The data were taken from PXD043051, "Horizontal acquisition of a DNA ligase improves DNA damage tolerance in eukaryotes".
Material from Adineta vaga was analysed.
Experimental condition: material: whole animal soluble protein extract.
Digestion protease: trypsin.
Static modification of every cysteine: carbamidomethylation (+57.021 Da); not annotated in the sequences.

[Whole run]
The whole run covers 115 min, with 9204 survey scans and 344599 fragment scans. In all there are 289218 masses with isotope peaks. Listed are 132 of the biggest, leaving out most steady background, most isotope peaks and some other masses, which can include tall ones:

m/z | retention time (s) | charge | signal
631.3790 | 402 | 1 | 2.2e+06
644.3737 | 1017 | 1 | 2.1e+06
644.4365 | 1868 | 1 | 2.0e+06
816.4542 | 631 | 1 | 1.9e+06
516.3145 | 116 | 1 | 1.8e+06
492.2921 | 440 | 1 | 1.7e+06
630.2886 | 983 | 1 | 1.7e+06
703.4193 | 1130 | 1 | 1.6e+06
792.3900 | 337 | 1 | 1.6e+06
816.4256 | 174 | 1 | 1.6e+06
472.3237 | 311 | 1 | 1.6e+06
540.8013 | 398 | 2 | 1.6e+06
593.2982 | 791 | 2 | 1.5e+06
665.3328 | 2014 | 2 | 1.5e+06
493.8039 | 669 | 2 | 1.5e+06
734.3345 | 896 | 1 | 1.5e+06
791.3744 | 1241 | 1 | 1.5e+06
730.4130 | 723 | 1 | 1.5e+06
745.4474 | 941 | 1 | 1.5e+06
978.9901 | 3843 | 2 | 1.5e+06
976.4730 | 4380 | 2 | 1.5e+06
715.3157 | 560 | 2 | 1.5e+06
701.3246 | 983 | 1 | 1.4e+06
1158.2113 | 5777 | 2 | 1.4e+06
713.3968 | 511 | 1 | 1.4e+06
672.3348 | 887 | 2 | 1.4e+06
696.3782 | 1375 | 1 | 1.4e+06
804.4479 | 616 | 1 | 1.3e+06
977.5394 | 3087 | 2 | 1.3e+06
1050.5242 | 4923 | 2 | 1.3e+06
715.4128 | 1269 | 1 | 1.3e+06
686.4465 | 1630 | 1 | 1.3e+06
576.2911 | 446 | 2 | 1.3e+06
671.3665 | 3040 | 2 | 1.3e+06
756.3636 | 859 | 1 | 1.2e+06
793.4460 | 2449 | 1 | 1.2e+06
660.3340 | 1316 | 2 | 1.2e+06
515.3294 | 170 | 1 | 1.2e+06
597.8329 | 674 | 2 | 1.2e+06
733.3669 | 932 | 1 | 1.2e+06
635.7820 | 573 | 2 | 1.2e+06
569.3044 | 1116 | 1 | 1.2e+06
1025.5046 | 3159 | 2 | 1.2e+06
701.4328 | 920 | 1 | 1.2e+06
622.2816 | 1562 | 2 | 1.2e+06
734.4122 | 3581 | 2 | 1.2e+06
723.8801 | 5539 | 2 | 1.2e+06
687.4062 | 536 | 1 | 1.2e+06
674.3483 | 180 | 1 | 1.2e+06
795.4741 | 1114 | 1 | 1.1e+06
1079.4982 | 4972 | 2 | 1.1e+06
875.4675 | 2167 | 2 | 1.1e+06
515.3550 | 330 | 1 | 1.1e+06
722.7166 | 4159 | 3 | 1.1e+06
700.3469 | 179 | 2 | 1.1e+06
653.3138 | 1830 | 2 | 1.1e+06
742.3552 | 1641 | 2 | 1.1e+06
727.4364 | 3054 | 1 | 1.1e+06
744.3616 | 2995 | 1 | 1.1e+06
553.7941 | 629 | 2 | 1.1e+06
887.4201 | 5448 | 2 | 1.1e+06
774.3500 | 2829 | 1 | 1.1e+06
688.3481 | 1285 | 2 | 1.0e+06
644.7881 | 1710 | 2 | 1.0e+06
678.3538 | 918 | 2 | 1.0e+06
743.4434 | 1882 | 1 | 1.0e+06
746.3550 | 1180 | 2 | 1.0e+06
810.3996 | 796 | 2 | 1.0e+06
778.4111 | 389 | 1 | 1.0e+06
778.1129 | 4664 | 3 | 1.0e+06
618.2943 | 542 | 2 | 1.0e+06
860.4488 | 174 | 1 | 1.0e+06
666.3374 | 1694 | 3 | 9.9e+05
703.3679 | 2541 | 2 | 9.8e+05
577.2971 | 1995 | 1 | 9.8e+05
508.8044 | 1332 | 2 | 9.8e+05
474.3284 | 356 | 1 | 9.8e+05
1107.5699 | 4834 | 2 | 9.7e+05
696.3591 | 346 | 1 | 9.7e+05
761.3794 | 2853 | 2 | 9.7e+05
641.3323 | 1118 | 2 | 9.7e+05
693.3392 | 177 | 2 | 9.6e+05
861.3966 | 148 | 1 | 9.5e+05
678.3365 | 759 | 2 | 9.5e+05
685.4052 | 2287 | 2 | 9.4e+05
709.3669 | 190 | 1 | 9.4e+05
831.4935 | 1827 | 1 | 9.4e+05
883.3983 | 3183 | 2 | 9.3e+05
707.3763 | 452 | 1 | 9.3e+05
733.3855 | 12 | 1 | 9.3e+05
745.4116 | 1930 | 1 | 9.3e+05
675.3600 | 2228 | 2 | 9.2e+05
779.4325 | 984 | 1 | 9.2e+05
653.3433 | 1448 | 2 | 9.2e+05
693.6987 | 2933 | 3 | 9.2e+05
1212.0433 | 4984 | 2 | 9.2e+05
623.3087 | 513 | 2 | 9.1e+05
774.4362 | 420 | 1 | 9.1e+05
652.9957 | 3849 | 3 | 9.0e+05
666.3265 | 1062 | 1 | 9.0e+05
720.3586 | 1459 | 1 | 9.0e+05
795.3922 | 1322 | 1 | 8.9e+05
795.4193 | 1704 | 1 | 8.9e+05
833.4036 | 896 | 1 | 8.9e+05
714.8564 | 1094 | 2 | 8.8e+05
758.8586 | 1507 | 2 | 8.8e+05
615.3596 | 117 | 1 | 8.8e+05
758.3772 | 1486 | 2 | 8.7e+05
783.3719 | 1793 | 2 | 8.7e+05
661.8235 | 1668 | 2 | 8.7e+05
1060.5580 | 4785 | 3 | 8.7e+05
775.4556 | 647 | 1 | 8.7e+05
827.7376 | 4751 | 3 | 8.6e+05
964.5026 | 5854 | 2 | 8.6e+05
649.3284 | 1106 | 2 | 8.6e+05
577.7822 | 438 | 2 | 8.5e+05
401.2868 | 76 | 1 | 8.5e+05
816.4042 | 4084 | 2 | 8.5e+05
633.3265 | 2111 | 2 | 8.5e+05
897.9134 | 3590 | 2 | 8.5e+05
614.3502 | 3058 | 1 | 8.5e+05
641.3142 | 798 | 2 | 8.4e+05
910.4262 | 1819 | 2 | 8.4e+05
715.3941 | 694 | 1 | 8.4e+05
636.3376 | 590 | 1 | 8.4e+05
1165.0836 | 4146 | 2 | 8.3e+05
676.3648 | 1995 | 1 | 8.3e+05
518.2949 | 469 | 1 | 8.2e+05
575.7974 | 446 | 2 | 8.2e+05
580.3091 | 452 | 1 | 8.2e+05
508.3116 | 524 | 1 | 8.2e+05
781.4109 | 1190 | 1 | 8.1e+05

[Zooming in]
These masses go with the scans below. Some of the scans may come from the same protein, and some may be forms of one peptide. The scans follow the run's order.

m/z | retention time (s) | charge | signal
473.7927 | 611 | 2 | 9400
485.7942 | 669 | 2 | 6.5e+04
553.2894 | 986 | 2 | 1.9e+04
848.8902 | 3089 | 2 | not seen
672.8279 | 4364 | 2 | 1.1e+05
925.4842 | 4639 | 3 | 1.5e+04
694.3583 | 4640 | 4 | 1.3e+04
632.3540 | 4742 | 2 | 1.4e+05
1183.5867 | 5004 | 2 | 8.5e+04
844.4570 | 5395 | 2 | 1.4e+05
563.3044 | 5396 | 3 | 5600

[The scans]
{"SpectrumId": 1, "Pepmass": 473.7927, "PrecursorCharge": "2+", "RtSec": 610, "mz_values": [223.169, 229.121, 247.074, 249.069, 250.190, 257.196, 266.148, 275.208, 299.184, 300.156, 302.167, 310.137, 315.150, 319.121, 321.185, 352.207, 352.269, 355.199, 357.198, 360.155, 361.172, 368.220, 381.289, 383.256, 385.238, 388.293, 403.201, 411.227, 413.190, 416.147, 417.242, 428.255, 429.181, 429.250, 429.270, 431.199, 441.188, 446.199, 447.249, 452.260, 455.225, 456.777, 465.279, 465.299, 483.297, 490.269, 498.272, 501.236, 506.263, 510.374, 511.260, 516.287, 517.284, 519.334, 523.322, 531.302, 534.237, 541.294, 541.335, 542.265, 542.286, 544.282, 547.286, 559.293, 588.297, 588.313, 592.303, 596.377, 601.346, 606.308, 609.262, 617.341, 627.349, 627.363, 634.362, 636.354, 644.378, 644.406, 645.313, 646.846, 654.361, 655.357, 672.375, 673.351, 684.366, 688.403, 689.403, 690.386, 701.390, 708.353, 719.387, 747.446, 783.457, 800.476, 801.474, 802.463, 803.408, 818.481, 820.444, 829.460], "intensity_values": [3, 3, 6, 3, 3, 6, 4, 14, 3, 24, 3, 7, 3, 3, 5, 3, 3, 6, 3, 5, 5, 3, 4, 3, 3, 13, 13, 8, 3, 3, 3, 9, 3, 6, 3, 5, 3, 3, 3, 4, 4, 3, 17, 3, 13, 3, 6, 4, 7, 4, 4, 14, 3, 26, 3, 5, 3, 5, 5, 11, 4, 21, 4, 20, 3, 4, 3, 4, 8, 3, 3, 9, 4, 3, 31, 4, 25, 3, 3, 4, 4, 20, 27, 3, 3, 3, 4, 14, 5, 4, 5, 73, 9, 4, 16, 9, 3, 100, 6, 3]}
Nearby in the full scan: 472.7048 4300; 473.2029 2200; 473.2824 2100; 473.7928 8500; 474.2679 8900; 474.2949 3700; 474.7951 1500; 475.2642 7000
Best hit: KALDMLKK
Assignment confidence: toss-up
Could also be: KALDMIKK - toss-up
Peaks accounted for (first sequence):
ion	m/z
y7	818.481
y6	747.446
y5	634.362
b6	672.375
y4	519.334
a6	644.378
internal ALD	300.156
b5	559.293
b6-NH3	655.357
prec-NH3 2+	465.279
y2	275.208
y3	388.293
b5-NH3	542.265
y5-NH3	617.341
b4	428.255
b4-NH3	411.227
internal DM	247.074
y2-H2O	257.196
internal ALDM	431.199
b7	800.476
b6-H2O	654.361
internal LD	229.121

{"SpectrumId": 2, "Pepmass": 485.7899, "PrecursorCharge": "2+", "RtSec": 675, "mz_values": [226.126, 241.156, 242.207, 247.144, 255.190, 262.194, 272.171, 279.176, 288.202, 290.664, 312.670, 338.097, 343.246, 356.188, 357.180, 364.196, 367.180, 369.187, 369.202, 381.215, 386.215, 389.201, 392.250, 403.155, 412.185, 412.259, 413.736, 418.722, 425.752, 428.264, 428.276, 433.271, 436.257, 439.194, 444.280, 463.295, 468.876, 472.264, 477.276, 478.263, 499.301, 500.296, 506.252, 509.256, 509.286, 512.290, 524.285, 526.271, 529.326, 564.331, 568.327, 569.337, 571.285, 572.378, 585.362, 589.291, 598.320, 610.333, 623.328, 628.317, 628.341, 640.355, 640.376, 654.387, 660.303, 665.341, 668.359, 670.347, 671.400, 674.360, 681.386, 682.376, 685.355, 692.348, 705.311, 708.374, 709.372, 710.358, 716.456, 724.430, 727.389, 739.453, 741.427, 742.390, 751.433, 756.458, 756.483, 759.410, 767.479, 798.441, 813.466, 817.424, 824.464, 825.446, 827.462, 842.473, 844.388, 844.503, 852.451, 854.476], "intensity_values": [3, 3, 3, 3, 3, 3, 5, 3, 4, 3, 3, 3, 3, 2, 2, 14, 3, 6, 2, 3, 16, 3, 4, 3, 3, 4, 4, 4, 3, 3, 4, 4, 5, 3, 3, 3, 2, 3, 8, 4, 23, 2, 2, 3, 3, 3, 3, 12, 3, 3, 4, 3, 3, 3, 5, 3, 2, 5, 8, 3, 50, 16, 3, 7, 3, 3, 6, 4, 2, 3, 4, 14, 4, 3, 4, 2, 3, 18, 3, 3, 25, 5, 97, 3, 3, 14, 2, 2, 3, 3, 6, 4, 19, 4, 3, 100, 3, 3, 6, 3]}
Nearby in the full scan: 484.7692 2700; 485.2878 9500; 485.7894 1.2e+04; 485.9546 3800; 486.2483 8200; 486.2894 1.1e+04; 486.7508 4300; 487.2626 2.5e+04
Best hit: KTLEINPR
Assignment confidence: very likely
Peaks accounted for:
ion	m/z
y7	842.473
y6	741.427
y5	628.341
y4	499.301
y7-H2O	824.464
y3	386.215
b6-NH3	682.376
prec-NH3 2+	477.276
y3-NH3	369.187
b5	585.362
y5-H2O	610.333
y2	272.171
y7-NH3	825.446
internal EIN	357.180

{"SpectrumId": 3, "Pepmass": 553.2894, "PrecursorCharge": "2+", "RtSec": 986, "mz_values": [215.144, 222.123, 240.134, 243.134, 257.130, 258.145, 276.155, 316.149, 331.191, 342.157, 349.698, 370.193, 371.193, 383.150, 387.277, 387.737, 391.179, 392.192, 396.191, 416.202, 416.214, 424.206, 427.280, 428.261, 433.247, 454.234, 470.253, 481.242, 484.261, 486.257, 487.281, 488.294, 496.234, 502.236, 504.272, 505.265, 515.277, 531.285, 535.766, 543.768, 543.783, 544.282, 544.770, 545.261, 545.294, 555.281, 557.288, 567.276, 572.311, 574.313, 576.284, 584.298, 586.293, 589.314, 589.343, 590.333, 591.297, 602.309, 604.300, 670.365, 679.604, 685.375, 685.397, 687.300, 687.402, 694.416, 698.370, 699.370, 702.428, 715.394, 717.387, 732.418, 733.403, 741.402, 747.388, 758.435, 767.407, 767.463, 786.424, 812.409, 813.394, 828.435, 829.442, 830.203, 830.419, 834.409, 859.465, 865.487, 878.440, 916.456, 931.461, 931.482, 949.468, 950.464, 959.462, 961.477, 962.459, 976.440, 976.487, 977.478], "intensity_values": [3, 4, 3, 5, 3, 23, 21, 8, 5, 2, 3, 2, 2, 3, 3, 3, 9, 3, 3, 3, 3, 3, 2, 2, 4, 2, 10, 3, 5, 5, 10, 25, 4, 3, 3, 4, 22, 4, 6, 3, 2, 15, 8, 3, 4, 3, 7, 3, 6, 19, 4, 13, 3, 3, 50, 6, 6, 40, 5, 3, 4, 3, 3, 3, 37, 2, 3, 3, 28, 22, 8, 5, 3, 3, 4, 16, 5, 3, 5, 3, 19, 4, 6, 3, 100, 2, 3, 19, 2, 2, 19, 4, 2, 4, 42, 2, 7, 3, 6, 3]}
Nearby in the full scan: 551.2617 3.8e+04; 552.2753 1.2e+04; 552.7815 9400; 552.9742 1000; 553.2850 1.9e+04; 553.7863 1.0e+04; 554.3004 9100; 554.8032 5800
Best hit: RAMGVSLDEK
Assignment confidence: near certain
Peaks accounted for:
ion	m/z
b8	830.419
b9	959.462
b6	602.309
a7	687.402
b5 2+	258.145
b7	715.394
b5	515.277
y2	276.155
b8-NH3	813.394
a6	574.313
y9-H2O	931.461
prec-H2O 2+	544.282
b6-H2O	584.298
a5	487.281
y3	391.179
prec-NH3 2+	544.770
internal SLD	316.149
y5	591.297
y4-H2O	486.257
a3	331.191
y7	747.388
b4	416.202
y4	504.272
b8-H2O	812.409
b7-NH3	698.370
y9	949.468
y8	878.440
b3-NH3	342.157

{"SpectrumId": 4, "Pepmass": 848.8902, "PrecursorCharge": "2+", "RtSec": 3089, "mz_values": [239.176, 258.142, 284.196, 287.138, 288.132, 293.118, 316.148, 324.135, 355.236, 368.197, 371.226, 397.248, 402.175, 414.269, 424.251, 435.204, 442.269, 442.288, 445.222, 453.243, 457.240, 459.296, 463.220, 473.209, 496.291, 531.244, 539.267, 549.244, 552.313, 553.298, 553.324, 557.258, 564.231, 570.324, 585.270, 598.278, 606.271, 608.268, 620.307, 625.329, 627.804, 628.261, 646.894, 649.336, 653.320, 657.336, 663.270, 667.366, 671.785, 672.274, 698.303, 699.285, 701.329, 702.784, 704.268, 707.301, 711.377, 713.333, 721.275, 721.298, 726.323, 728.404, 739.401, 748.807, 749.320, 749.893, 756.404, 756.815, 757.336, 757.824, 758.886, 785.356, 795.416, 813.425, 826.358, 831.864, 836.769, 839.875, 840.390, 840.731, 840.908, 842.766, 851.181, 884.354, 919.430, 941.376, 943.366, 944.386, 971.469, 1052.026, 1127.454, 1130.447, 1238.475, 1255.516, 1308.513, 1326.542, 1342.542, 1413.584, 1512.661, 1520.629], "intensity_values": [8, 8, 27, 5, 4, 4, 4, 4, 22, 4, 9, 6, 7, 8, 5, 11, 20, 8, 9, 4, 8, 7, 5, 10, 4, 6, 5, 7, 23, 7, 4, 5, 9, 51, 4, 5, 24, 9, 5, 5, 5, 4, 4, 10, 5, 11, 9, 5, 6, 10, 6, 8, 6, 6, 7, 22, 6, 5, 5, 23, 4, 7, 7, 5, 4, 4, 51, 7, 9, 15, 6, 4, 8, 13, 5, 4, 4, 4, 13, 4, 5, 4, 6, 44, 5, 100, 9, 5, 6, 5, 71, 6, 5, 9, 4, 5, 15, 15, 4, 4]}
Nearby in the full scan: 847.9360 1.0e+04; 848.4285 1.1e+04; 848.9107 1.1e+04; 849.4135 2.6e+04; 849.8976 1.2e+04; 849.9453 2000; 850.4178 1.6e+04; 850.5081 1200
Best hit: ALVASQWGYDGNMER
Assignment confidence: near certain
Peaks accounted for:
ion	m/z
y8	941.376
y9	1127.454
b7	756.404
b6	570.324
y7	884.354
b3	284.196
y5	606.271
y6	721.298
b6-H2O	552.313
b4	355.236
y12 2+	707.301
b5	442.269
y11	1342.542
y12	1413.584
b8	813.425
prec-NH3 2+	840.390
y3	435.204
y10	1255.516
y11-NH3 2+	663.270
y9 2+	564.231
internal LVAS	371.226
a5	414.269
b8-H2O	795.416
y4	549.244
b6-NH3	553.298
internal SQW	402.175
a7	728.404
y6-NH3	704.268
y11 2+	671.785
y4-H2O	531.244
y12-H2O 2+	698.303
y2-NH3	287.138
b5-H2O	424.251
y10-NH3	1238.475
y10 2+	628.261
prec-H2O 2+	839.875
y13	1512.661

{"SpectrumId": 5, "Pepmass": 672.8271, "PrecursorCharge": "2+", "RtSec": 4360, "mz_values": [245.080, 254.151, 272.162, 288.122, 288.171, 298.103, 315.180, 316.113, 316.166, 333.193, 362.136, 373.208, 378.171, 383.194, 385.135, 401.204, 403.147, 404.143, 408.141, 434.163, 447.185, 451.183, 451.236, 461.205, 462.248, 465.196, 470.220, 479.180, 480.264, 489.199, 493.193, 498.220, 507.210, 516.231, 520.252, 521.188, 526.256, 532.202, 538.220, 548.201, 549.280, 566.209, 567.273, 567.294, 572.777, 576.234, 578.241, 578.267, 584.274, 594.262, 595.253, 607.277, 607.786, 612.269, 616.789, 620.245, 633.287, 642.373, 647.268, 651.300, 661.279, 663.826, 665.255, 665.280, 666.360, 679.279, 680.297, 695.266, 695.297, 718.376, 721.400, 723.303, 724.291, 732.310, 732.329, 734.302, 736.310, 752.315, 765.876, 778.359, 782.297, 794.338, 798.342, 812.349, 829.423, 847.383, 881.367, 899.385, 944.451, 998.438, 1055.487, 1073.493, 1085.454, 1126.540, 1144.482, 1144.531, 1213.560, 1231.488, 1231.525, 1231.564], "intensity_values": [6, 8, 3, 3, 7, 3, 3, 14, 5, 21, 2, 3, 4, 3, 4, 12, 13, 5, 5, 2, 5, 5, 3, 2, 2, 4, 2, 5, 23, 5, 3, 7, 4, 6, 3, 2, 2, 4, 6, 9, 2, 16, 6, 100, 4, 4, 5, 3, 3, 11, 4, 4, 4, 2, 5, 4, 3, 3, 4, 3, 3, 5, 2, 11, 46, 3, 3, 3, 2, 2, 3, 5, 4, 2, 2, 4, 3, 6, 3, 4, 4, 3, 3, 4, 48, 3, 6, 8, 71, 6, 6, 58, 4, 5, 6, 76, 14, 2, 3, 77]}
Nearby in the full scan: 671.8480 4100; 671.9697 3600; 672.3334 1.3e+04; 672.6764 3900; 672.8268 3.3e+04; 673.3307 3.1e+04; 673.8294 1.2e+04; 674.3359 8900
Best hit: ISAEDYVSFWK
Assignment confidence: near certain
Peaks accounted for:
ion	m/z
y4	567.294
y10	1231.564
y9	1144.531
y7	944.451
y8	1073.493
y6	829.423
y5	666.360
y3	480.264
y2	333.193
y10-H2O	1213.560
internal AED	316.113
internal SAED	403.147
b4	401.204
b3-H2O	254.151
b5-H2O	498.220
y8-H2O	1055.487
b5	516.231
internal EDY	408.141
internal AEDY	479.180
prec-H2O 2+	663.826
y2-NH3	316.166
y10-H2O 2+	607.277
y9 2+	572.777
b7	778.359
internal EDYV	507.210
internal DYVS	465.196
b8-H2O	847.383
internal SAE	288.122
a4	373.208
y2-H2O	315.180
b6-H2O	661.279
internal AED-H2O	298.103
b3	272.162
b4-H2O	383.194
y4-H2O	549.280
y3-H2O	462.248

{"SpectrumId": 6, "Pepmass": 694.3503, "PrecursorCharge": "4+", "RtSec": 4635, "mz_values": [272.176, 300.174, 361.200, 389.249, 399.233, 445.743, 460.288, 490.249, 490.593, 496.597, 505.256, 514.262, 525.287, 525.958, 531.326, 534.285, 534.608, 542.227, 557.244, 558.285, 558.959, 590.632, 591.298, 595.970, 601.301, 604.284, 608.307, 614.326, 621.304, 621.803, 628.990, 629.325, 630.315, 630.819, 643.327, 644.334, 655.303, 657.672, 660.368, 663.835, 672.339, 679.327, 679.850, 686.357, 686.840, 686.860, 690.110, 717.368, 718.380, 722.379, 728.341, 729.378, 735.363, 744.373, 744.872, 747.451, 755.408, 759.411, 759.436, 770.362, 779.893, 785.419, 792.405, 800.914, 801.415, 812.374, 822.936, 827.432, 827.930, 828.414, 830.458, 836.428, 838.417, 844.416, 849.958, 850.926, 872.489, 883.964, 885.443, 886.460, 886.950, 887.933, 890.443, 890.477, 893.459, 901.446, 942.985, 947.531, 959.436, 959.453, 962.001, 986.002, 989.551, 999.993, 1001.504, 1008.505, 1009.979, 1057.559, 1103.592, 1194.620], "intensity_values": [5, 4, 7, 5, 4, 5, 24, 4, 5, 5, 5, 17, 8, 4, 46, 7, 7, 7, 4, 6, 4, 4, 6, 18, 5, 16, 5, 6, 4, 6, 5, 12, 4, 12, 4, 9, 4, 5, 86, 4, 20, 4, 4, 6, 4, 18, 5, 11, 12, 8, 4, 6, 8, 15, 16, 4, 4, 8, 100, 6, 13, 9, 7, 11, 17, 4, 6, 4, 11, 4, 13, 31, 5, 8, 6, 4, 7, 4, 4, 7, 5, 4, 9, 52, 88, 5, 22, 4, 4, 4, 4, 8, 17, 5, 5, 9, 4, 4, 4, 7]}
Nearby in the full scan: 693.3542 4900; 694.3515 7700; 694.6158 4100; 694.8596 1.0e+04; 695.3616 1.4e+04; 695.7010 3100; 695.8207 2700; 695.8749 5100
Best hit: RVE(me)DSKDDQTAIDLANVMVEAATLR
Assignment confidence: toss-up
Could also be: R(me)VEDSKDDQTAIDLANVMVEAATLR - long shot; RVED(me)SKDDQTAIDLANVMVEAATLR - long shot
Peaks accounted for (first sequence):
ion	m/z
y7	759.436
y6	660.368
y8	890.477
y5	531.326
b15 2+	836.428
y4	460.288
b17 2+	942.985
b16 3+	595.970
b4	514.262
y9	989.551
y15-NH3 2+	785.419
b18 2+	1008.505
b7	844.416
b6	729.378
b11-H2O 2+ 13C	621.803
b18-NH3 2+	999.993
prec-NH3 4+	690.110
b5	601.301
b17 3+	628.990
y8 2+	445.743
y3	389.249
b8	959.436
y10	1103.592
b12 2+	686.840
b3	399.233
b11-H2O 2+	621.304

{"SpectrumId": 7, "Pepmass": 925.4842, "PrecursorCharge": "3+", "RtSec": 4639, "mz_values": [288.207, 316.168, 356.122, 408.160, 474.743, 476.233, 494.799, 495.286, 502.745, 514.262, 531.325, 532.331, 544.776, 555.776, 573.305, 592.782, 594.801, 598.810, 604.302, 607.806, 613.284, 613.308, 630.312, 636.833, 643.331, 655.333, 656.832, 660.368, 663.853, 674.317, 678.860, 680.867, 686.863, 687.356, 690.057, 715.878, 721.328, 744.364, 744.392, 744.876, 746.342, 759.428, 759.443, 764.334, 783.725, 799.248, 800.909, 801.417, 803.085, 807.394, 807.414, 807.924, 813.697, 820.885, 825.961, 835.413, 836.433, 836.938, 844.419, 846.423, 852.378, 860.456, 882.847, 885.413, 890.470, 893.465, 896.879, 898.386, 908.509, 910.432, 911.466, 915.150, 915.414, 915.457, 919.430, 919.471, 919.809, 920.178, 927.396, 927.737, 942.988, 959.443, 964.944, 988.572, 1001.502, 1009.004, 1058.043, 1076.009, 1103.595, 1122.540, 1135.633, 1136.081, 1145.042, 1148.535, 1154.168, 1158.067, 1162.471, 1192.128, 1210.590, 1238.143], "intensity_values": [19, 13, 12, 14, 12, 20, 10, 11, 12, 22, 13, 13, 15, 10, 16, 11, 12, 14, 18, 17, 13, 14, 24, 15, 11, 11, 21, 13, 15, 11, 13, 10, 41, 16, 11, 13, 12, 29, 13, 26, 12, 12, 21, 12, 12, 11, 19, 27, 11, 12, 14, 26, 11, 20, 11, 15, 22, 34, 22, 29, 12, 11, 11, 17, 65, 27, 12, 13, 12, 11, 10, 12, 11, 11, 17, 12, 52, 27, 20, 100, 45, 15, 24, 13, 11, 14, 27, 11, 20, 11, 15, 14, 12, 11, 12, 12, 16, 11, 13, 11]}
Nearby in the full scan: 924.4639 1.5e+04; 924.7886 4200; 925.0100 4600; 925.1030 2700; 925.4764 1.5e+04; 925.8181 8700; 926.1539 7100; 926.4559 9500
Best hit: RVED(me)SKDDQTAIDLANVMVEAATLR
Assignment confidence: long shot
Could also be: RVE(me)DSKDDQTAIDLANVMVEAATLR - long shot; R(me)VEDSKDDQTAIDLANVMVEAATLR - long shot; RVEDSKD(me)DQTAIDLANVMVEAATLR - long shot
Peaks accounted for (first sequence):
ion	m/z
y8	890.470
prec-NH3 3+	919.809
b13 2+	744.364
b19 2+	1058.043
b14 2+ 13C	801.417
b7	844.419
b4	514.262
y7	759.443
y10	1103.595
y2	288.207
b14 2+	800.909
b8	959.443
y6	660.368
y5	531.325
prec-H2O 3+	919.471
b21 2+	1158.067
y9 2+	495.286
b20 2+	1122.540
y6-NH3	643.331

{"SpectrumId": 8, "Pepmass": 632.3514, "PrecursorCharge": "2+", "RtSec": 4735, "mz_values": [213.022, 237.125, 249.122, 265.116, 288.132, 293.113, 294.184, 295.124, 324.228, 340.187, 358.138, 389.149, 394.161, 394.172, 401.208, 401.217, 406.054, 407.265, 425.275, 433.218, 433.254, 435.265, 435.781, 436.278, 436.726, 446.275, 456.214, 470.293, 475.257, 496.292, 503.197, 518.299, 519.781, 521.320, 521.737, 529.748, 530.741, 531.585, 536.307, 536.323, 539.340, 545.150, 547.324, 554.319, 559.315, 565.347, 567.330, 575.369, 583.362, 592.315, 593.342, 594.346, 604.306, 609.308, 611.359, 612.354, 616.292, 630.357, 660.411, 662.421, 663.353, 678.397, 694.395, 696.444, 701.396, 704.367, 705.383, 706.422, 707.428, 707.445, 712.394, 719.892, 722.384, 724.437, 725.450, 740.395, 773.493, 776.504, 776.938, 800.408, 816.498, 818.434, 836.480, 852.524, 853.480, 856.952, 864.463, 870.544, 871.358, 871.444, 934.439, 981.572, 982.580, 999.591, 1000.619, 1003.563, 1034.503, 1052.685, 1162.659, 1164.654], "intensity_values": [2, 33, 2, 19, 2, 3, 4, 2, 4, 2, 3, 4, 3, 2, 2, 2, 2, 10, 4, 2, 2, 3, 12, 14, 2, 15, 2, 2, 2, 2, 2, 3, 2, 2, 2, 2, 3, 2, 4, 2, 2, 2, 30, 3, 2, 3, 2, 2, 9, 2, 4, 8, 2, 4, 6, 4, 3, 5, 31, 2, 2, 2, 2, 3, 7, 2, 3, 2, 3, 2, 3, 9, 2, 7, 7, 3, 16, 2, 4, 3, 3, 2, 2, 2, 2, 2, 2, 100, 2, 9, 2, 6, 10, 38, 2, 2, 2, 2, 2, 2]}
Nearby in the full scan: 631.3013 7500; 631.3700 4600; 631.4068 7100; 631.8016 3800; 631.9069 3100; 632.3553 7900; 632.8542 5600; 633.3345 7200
Best hit: TYEPLLTWLK
Assignment confidence: near certain
Peaks accounted for:
ion	m/z
y7	870.544
y8	999.591
a2	237.125
y5	660.411
y4	547.324
b2	265.116
y6	773.493
y3	446.275
y7 2+	435.781
y8-NH3	982.580
internal PLLTWL	724.437
y8-H2O	981.572
internal PLLTW	611.359
internal PLLT	425.275
internal PLL	324.228
internal YE	293.113
b3	394.161
b7-H2O	800.408
y9	1162.659
internal LTW	401.217
internal EPL	340.187
b5	604.306
y7-H2O	852.524
b7	818.434
Probably mixed in: RADCILAAYYAAEAALR (3+), giving b5 616.292, y6 630.357, y7 701.396, y8 864.463, b8 871.444

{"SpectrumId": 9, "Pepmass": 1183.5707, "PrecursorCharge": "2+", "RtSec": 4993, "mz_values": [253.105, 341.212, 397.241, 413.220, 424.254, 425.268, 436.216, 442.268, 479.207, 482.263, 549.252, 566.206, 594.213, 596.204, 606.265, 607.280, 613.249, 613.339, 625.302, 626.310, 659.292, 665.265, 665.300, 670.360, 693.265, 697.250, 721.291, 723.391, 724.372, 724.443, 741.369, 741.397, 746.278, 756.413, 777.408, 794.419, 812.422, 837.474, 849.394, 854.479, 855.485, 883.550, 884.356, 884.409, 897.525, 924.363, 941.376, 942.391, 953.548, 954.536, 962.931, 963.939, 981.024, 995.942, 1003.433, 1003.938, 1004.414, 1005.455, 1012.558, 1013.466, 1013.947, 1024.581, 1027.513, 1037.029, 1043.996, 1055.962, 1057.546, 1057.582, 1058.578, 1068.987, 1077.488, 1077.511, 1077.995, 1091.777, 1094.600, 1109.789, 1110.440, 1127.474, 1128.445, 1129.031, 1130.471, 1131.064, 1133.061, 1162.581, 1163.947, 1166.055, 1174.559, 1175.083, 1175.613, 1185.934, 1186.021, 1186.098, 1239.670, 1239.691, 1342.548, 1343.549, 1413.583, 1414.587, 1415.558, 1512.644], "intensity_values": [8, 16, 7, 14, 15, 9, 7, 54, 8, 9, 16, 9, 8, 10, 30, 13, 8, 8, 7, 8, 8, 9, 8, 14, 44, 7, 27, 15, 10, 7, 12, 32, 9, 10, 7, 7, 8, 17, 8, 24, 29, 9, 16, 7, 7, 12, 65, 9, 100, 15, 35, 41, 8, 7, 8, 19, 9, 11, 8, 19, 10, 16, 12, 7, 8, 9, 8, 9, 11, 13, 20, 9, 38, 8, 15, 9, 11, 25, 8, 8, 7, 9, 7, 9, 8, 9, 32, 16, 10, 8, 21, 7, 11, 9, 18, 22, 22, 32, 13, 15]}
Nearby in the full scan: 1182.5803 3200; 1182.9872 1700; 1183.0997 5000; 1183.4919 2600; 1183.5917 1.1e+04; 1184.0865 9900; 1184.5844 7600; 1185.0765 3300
Relative to scan 4, this peptide measures about 669.36 Da heavier. The peaks in common include that scan's y5, y6, y7, y8, y9, y11, y12 and y13. Shifted by that mass, divided by the ion's charge: that scan's b3 to 953.548 (b9 here), b4 to 1024.581 (b10 here), b6 to 1239.670 (b12 here), y10 2+ to 962.931 (y17 2+ here).
Best hit: LVQTPMALVASQWGYDGNMER
Assignment confidence: near certain
Peaks accounted for:
ion	m/z
b9	953.548
y8	941.376
b4	442.268
y19 2+ 13C	1077.995
y17 2+	962.931
b7	741.397
prec-H2O 2+	1174.559
y12 13C	1414.587
y5	606.265
y6	721.291
y9	1127.474
b8	854.479
y11 13C	1343.549
y12	1413.583
y19 2+	1077.488
y18 2+	1013.466
y11	1342.548
y7	884.356
b3	341.212
b10	1024.581
y4	549.252
b11-NH3	1094.600
b7-H2O	723.391
b4-H2O	424.254
y13	1512.644
internal PMAL	413.220
b6	670.360
y19-NH3 2+	1068.987
y8-NH3	924.363
b12	1239.670
y9-NH3	1110.440
b7-NH3	724.372

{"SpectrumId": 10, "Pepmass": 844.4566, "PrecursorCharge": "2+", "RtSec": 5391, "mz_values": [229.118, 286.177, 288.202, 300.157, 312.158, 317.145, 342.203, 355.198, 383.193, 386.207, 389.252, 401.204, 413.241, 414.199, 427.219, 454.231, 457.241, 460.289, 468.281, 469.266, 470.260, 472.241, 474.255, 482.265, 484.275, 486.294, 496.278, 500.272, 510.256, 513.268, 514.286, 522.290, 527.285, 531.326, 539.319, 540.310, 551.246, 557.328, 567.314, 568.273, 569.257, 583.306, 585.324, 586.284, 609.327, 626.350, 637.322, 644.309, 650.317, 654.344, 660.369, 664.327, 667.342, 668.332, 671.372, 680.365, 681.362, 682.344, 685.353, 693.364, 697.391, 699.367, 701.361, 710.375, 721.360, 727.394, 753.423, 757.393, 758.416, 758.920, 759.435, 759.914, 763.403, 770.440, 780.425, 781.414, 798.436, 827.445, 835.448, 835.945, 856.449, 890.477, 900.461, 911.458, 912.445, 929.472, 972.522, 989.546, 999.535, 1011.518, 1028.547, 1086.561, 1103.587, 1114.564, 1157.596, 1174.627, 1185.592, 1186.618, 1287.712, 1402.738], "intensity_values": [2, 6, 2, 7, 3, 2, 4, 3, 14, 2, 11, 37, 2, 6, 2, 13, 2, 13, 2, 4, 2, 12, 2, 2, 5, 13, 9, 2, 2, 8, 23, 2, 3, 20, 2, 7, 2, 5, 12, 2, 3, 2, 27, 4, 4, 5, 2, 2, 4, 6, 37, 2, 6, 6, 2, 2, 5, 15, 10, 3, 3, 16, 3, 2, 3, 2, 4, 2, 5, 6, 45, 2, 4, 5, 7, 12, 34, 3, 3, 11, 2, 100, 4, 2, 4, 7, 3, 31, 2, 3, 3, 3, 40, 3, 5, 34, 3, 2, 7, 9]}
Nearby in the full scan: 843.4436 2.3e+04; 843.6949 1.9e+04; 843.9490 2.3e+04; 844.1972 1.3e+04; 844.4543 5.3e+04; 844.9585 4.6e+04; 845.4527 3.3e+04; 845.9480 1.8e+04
Best hit: TALDLANVMVEAATLR
Assignment confidence: toss-up
Could also be: TAIDLANVMVEAATLR - toss-up
Peaks accounted for (first sequence):
ion	m/z
y8	890.477
y7	759.435
y10	1103.587
b4	401.204
y6	660.369
b8	798.436
y11	1174.627
y9	989.546
b6	585.324
b5	514.286
y5	531.326
b7	699.367
b7-NH3	682.344
b4-H2O	383.193
a5	486.294
y4	460.289
b6-H2O	567.314
b8-NH3	781.414
prec-NH3 2+	835.945
y3	389.252
b5-H2O	496.278
y13	1402.738
b8-H2O	780.425
y12	1287.712
internal ALD	300.157
b9	929.472
b3	286.177
y14 2+ 13C	758.920
internal DLAN	414.199
a6	557.328
a8	770.440
b7-H2O	681.362
y14 2+	758.416
b11	1157.596
b9-NH3	912.445
internal LDL	342.203
y10-NH3	1086.561
y9-NH3	972.522
y13-NH3 2+	693.364
b10-NH3	1011.518
prec-H2O 2+	835.448
b10	1028.547
internal LD	229.118
a7	671.372
y2	288.202
internal ALDL	413.241
b9-H2O	911.458

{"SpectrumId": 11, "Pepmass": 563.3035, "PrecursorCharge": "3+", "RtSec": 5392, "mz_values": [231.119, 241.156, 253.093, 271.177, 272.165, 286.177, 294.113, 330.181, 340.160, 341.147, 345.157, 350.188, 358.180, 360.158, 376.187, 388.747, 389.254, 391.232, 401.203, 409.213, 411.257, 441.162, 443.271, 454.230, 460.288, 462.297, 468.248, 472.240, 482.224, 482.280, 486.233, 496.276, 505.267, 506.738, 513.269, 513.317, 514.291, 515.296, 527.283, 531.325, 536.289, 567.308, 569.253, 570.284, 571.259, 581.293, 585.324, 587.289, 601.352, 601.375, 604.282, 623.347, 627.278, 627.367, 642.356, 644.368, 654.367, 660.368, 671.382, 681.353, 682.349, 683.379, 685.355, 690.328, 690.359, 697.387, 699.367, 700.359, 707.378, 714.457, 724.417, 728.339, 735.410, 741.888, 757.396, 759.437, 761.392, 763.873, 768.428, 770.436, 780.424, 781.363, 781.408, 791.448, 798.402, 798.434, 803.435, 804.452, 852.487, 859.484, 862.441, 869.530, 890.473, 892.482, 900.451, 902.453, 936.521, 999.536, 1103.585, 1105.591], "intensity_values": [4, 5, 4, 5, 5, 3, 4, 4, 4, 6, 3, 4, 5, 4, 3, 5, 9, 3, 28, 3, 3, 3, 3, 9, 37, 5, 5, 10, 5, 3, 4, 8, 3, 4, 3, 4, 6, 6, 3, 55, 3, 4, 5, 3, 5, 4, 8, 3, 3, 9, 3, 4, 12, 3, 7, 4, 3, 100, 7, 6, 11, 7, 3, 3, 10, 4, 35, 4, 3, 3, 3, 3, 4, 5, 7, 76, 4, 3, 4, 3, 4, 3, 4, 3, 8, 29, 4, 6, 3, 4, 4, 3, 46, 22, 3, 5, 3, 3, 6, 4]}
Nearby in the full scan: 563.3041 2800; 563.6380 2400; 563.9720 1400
Best hit: TALDLANVMVEAATLR
Assignment confidence: toss-up
Could also be: TAIDLANVMVEAATLR - toss-up
Peaks accounted for (first sequence):
ion	m/z
y6	660.368
y7	759.437
y5	531.325
y8	890.473
y4	460.288
b7	699.367
b8	798.434
b4	401.203
b7-NH3	682.349
y3	389.254
b6	585.324
b5-H2O	496.276
y6-H2O	642.356
y10	1103.585
b5	514.291
b7-H2O	681.353
y13 3+	468.248
y2-NH3	271.177
b8-NH3	781.408
internal MVE	360.158
b8-H2O	780.424
y5-H2O	513.317
b6-H2O	567.308
a8	770.436
b3	286.177
internal NVM	345.157

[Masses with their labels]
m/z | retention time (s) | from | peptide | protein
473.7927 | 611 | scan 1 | KALDMLKK (I or L uncertain) | Histidine kinase/HSP90-like ATPase domain-containing protein (A0A813Z1U4)
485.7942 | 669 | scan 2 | KTLEINPR | Histidine kinase/HSP90-like ATPase domain-containing protein (A0A813Z1U4)
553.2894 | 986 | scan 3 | RAMGVSLDEK | Histidine kinase/HSP90-like ATPase domain-containing protein (A0A813Z1U4)
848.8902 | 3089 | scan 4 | ALVASQWGYDGNMER | Histidine kinase/HSP90-like ATPase domain-containing protein (A0A813Z1U4)
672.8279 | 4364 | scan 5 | ISAEDYVSFWK | Histidine kinase/HSP90-like ATPase domain-containing protein (A0A813Z1U4)
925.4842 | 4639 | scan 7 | RVED(me)SKDDQTAIDLANVMVEAATLR (site uncertain) | Histidine kinase/HSP90-like ATPase domain-containing protein (A0A813Z1U4)
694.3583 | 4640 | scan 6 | RVE(me)DSKDDQTAIDLANVMVEAATLR (site uncertain) | Histidine kinase/HSP90-like ATPase domain-containing protein (A0A813Z1U4)
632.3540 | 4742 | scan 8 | TYEPLLTWLK | Histidine kinase/HSP90-like ATPase domain-containing protein (A0A813Z1U4)
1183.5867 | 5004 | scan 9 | LVQTPMALVASQWGYDGNMER | Histidine kinase/HSP90-like ATPase domain-containing protein (A0A813Z1U4)
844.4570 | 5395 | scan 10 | TALDLANVMVEAATLR (I or L uncertain) | Histidine kinase/HSP90-like ATPase domain-containing protein (A0A813Z1U4)
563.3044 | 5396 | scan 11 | TALDLANVMVEAATLR (I or L uncertain) | Histidine kinase/HSP90-like ATPase domain-containing protein (A0A813Z1U4)

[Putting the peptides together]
- Scans 1, 2, 3, 4, 5, 6, 7, 8, 9, 10 and 11: 9 peptides of Histidine kinase/HSP90-like ATPase domain-containing protein (EDS130_LOCUS9389, A0A813Z1U4, Adineta ricciae). These scans cover residues 482-500, 629-638, 654-674, 698-705, 715-739 and 760-769 of its 804 residues.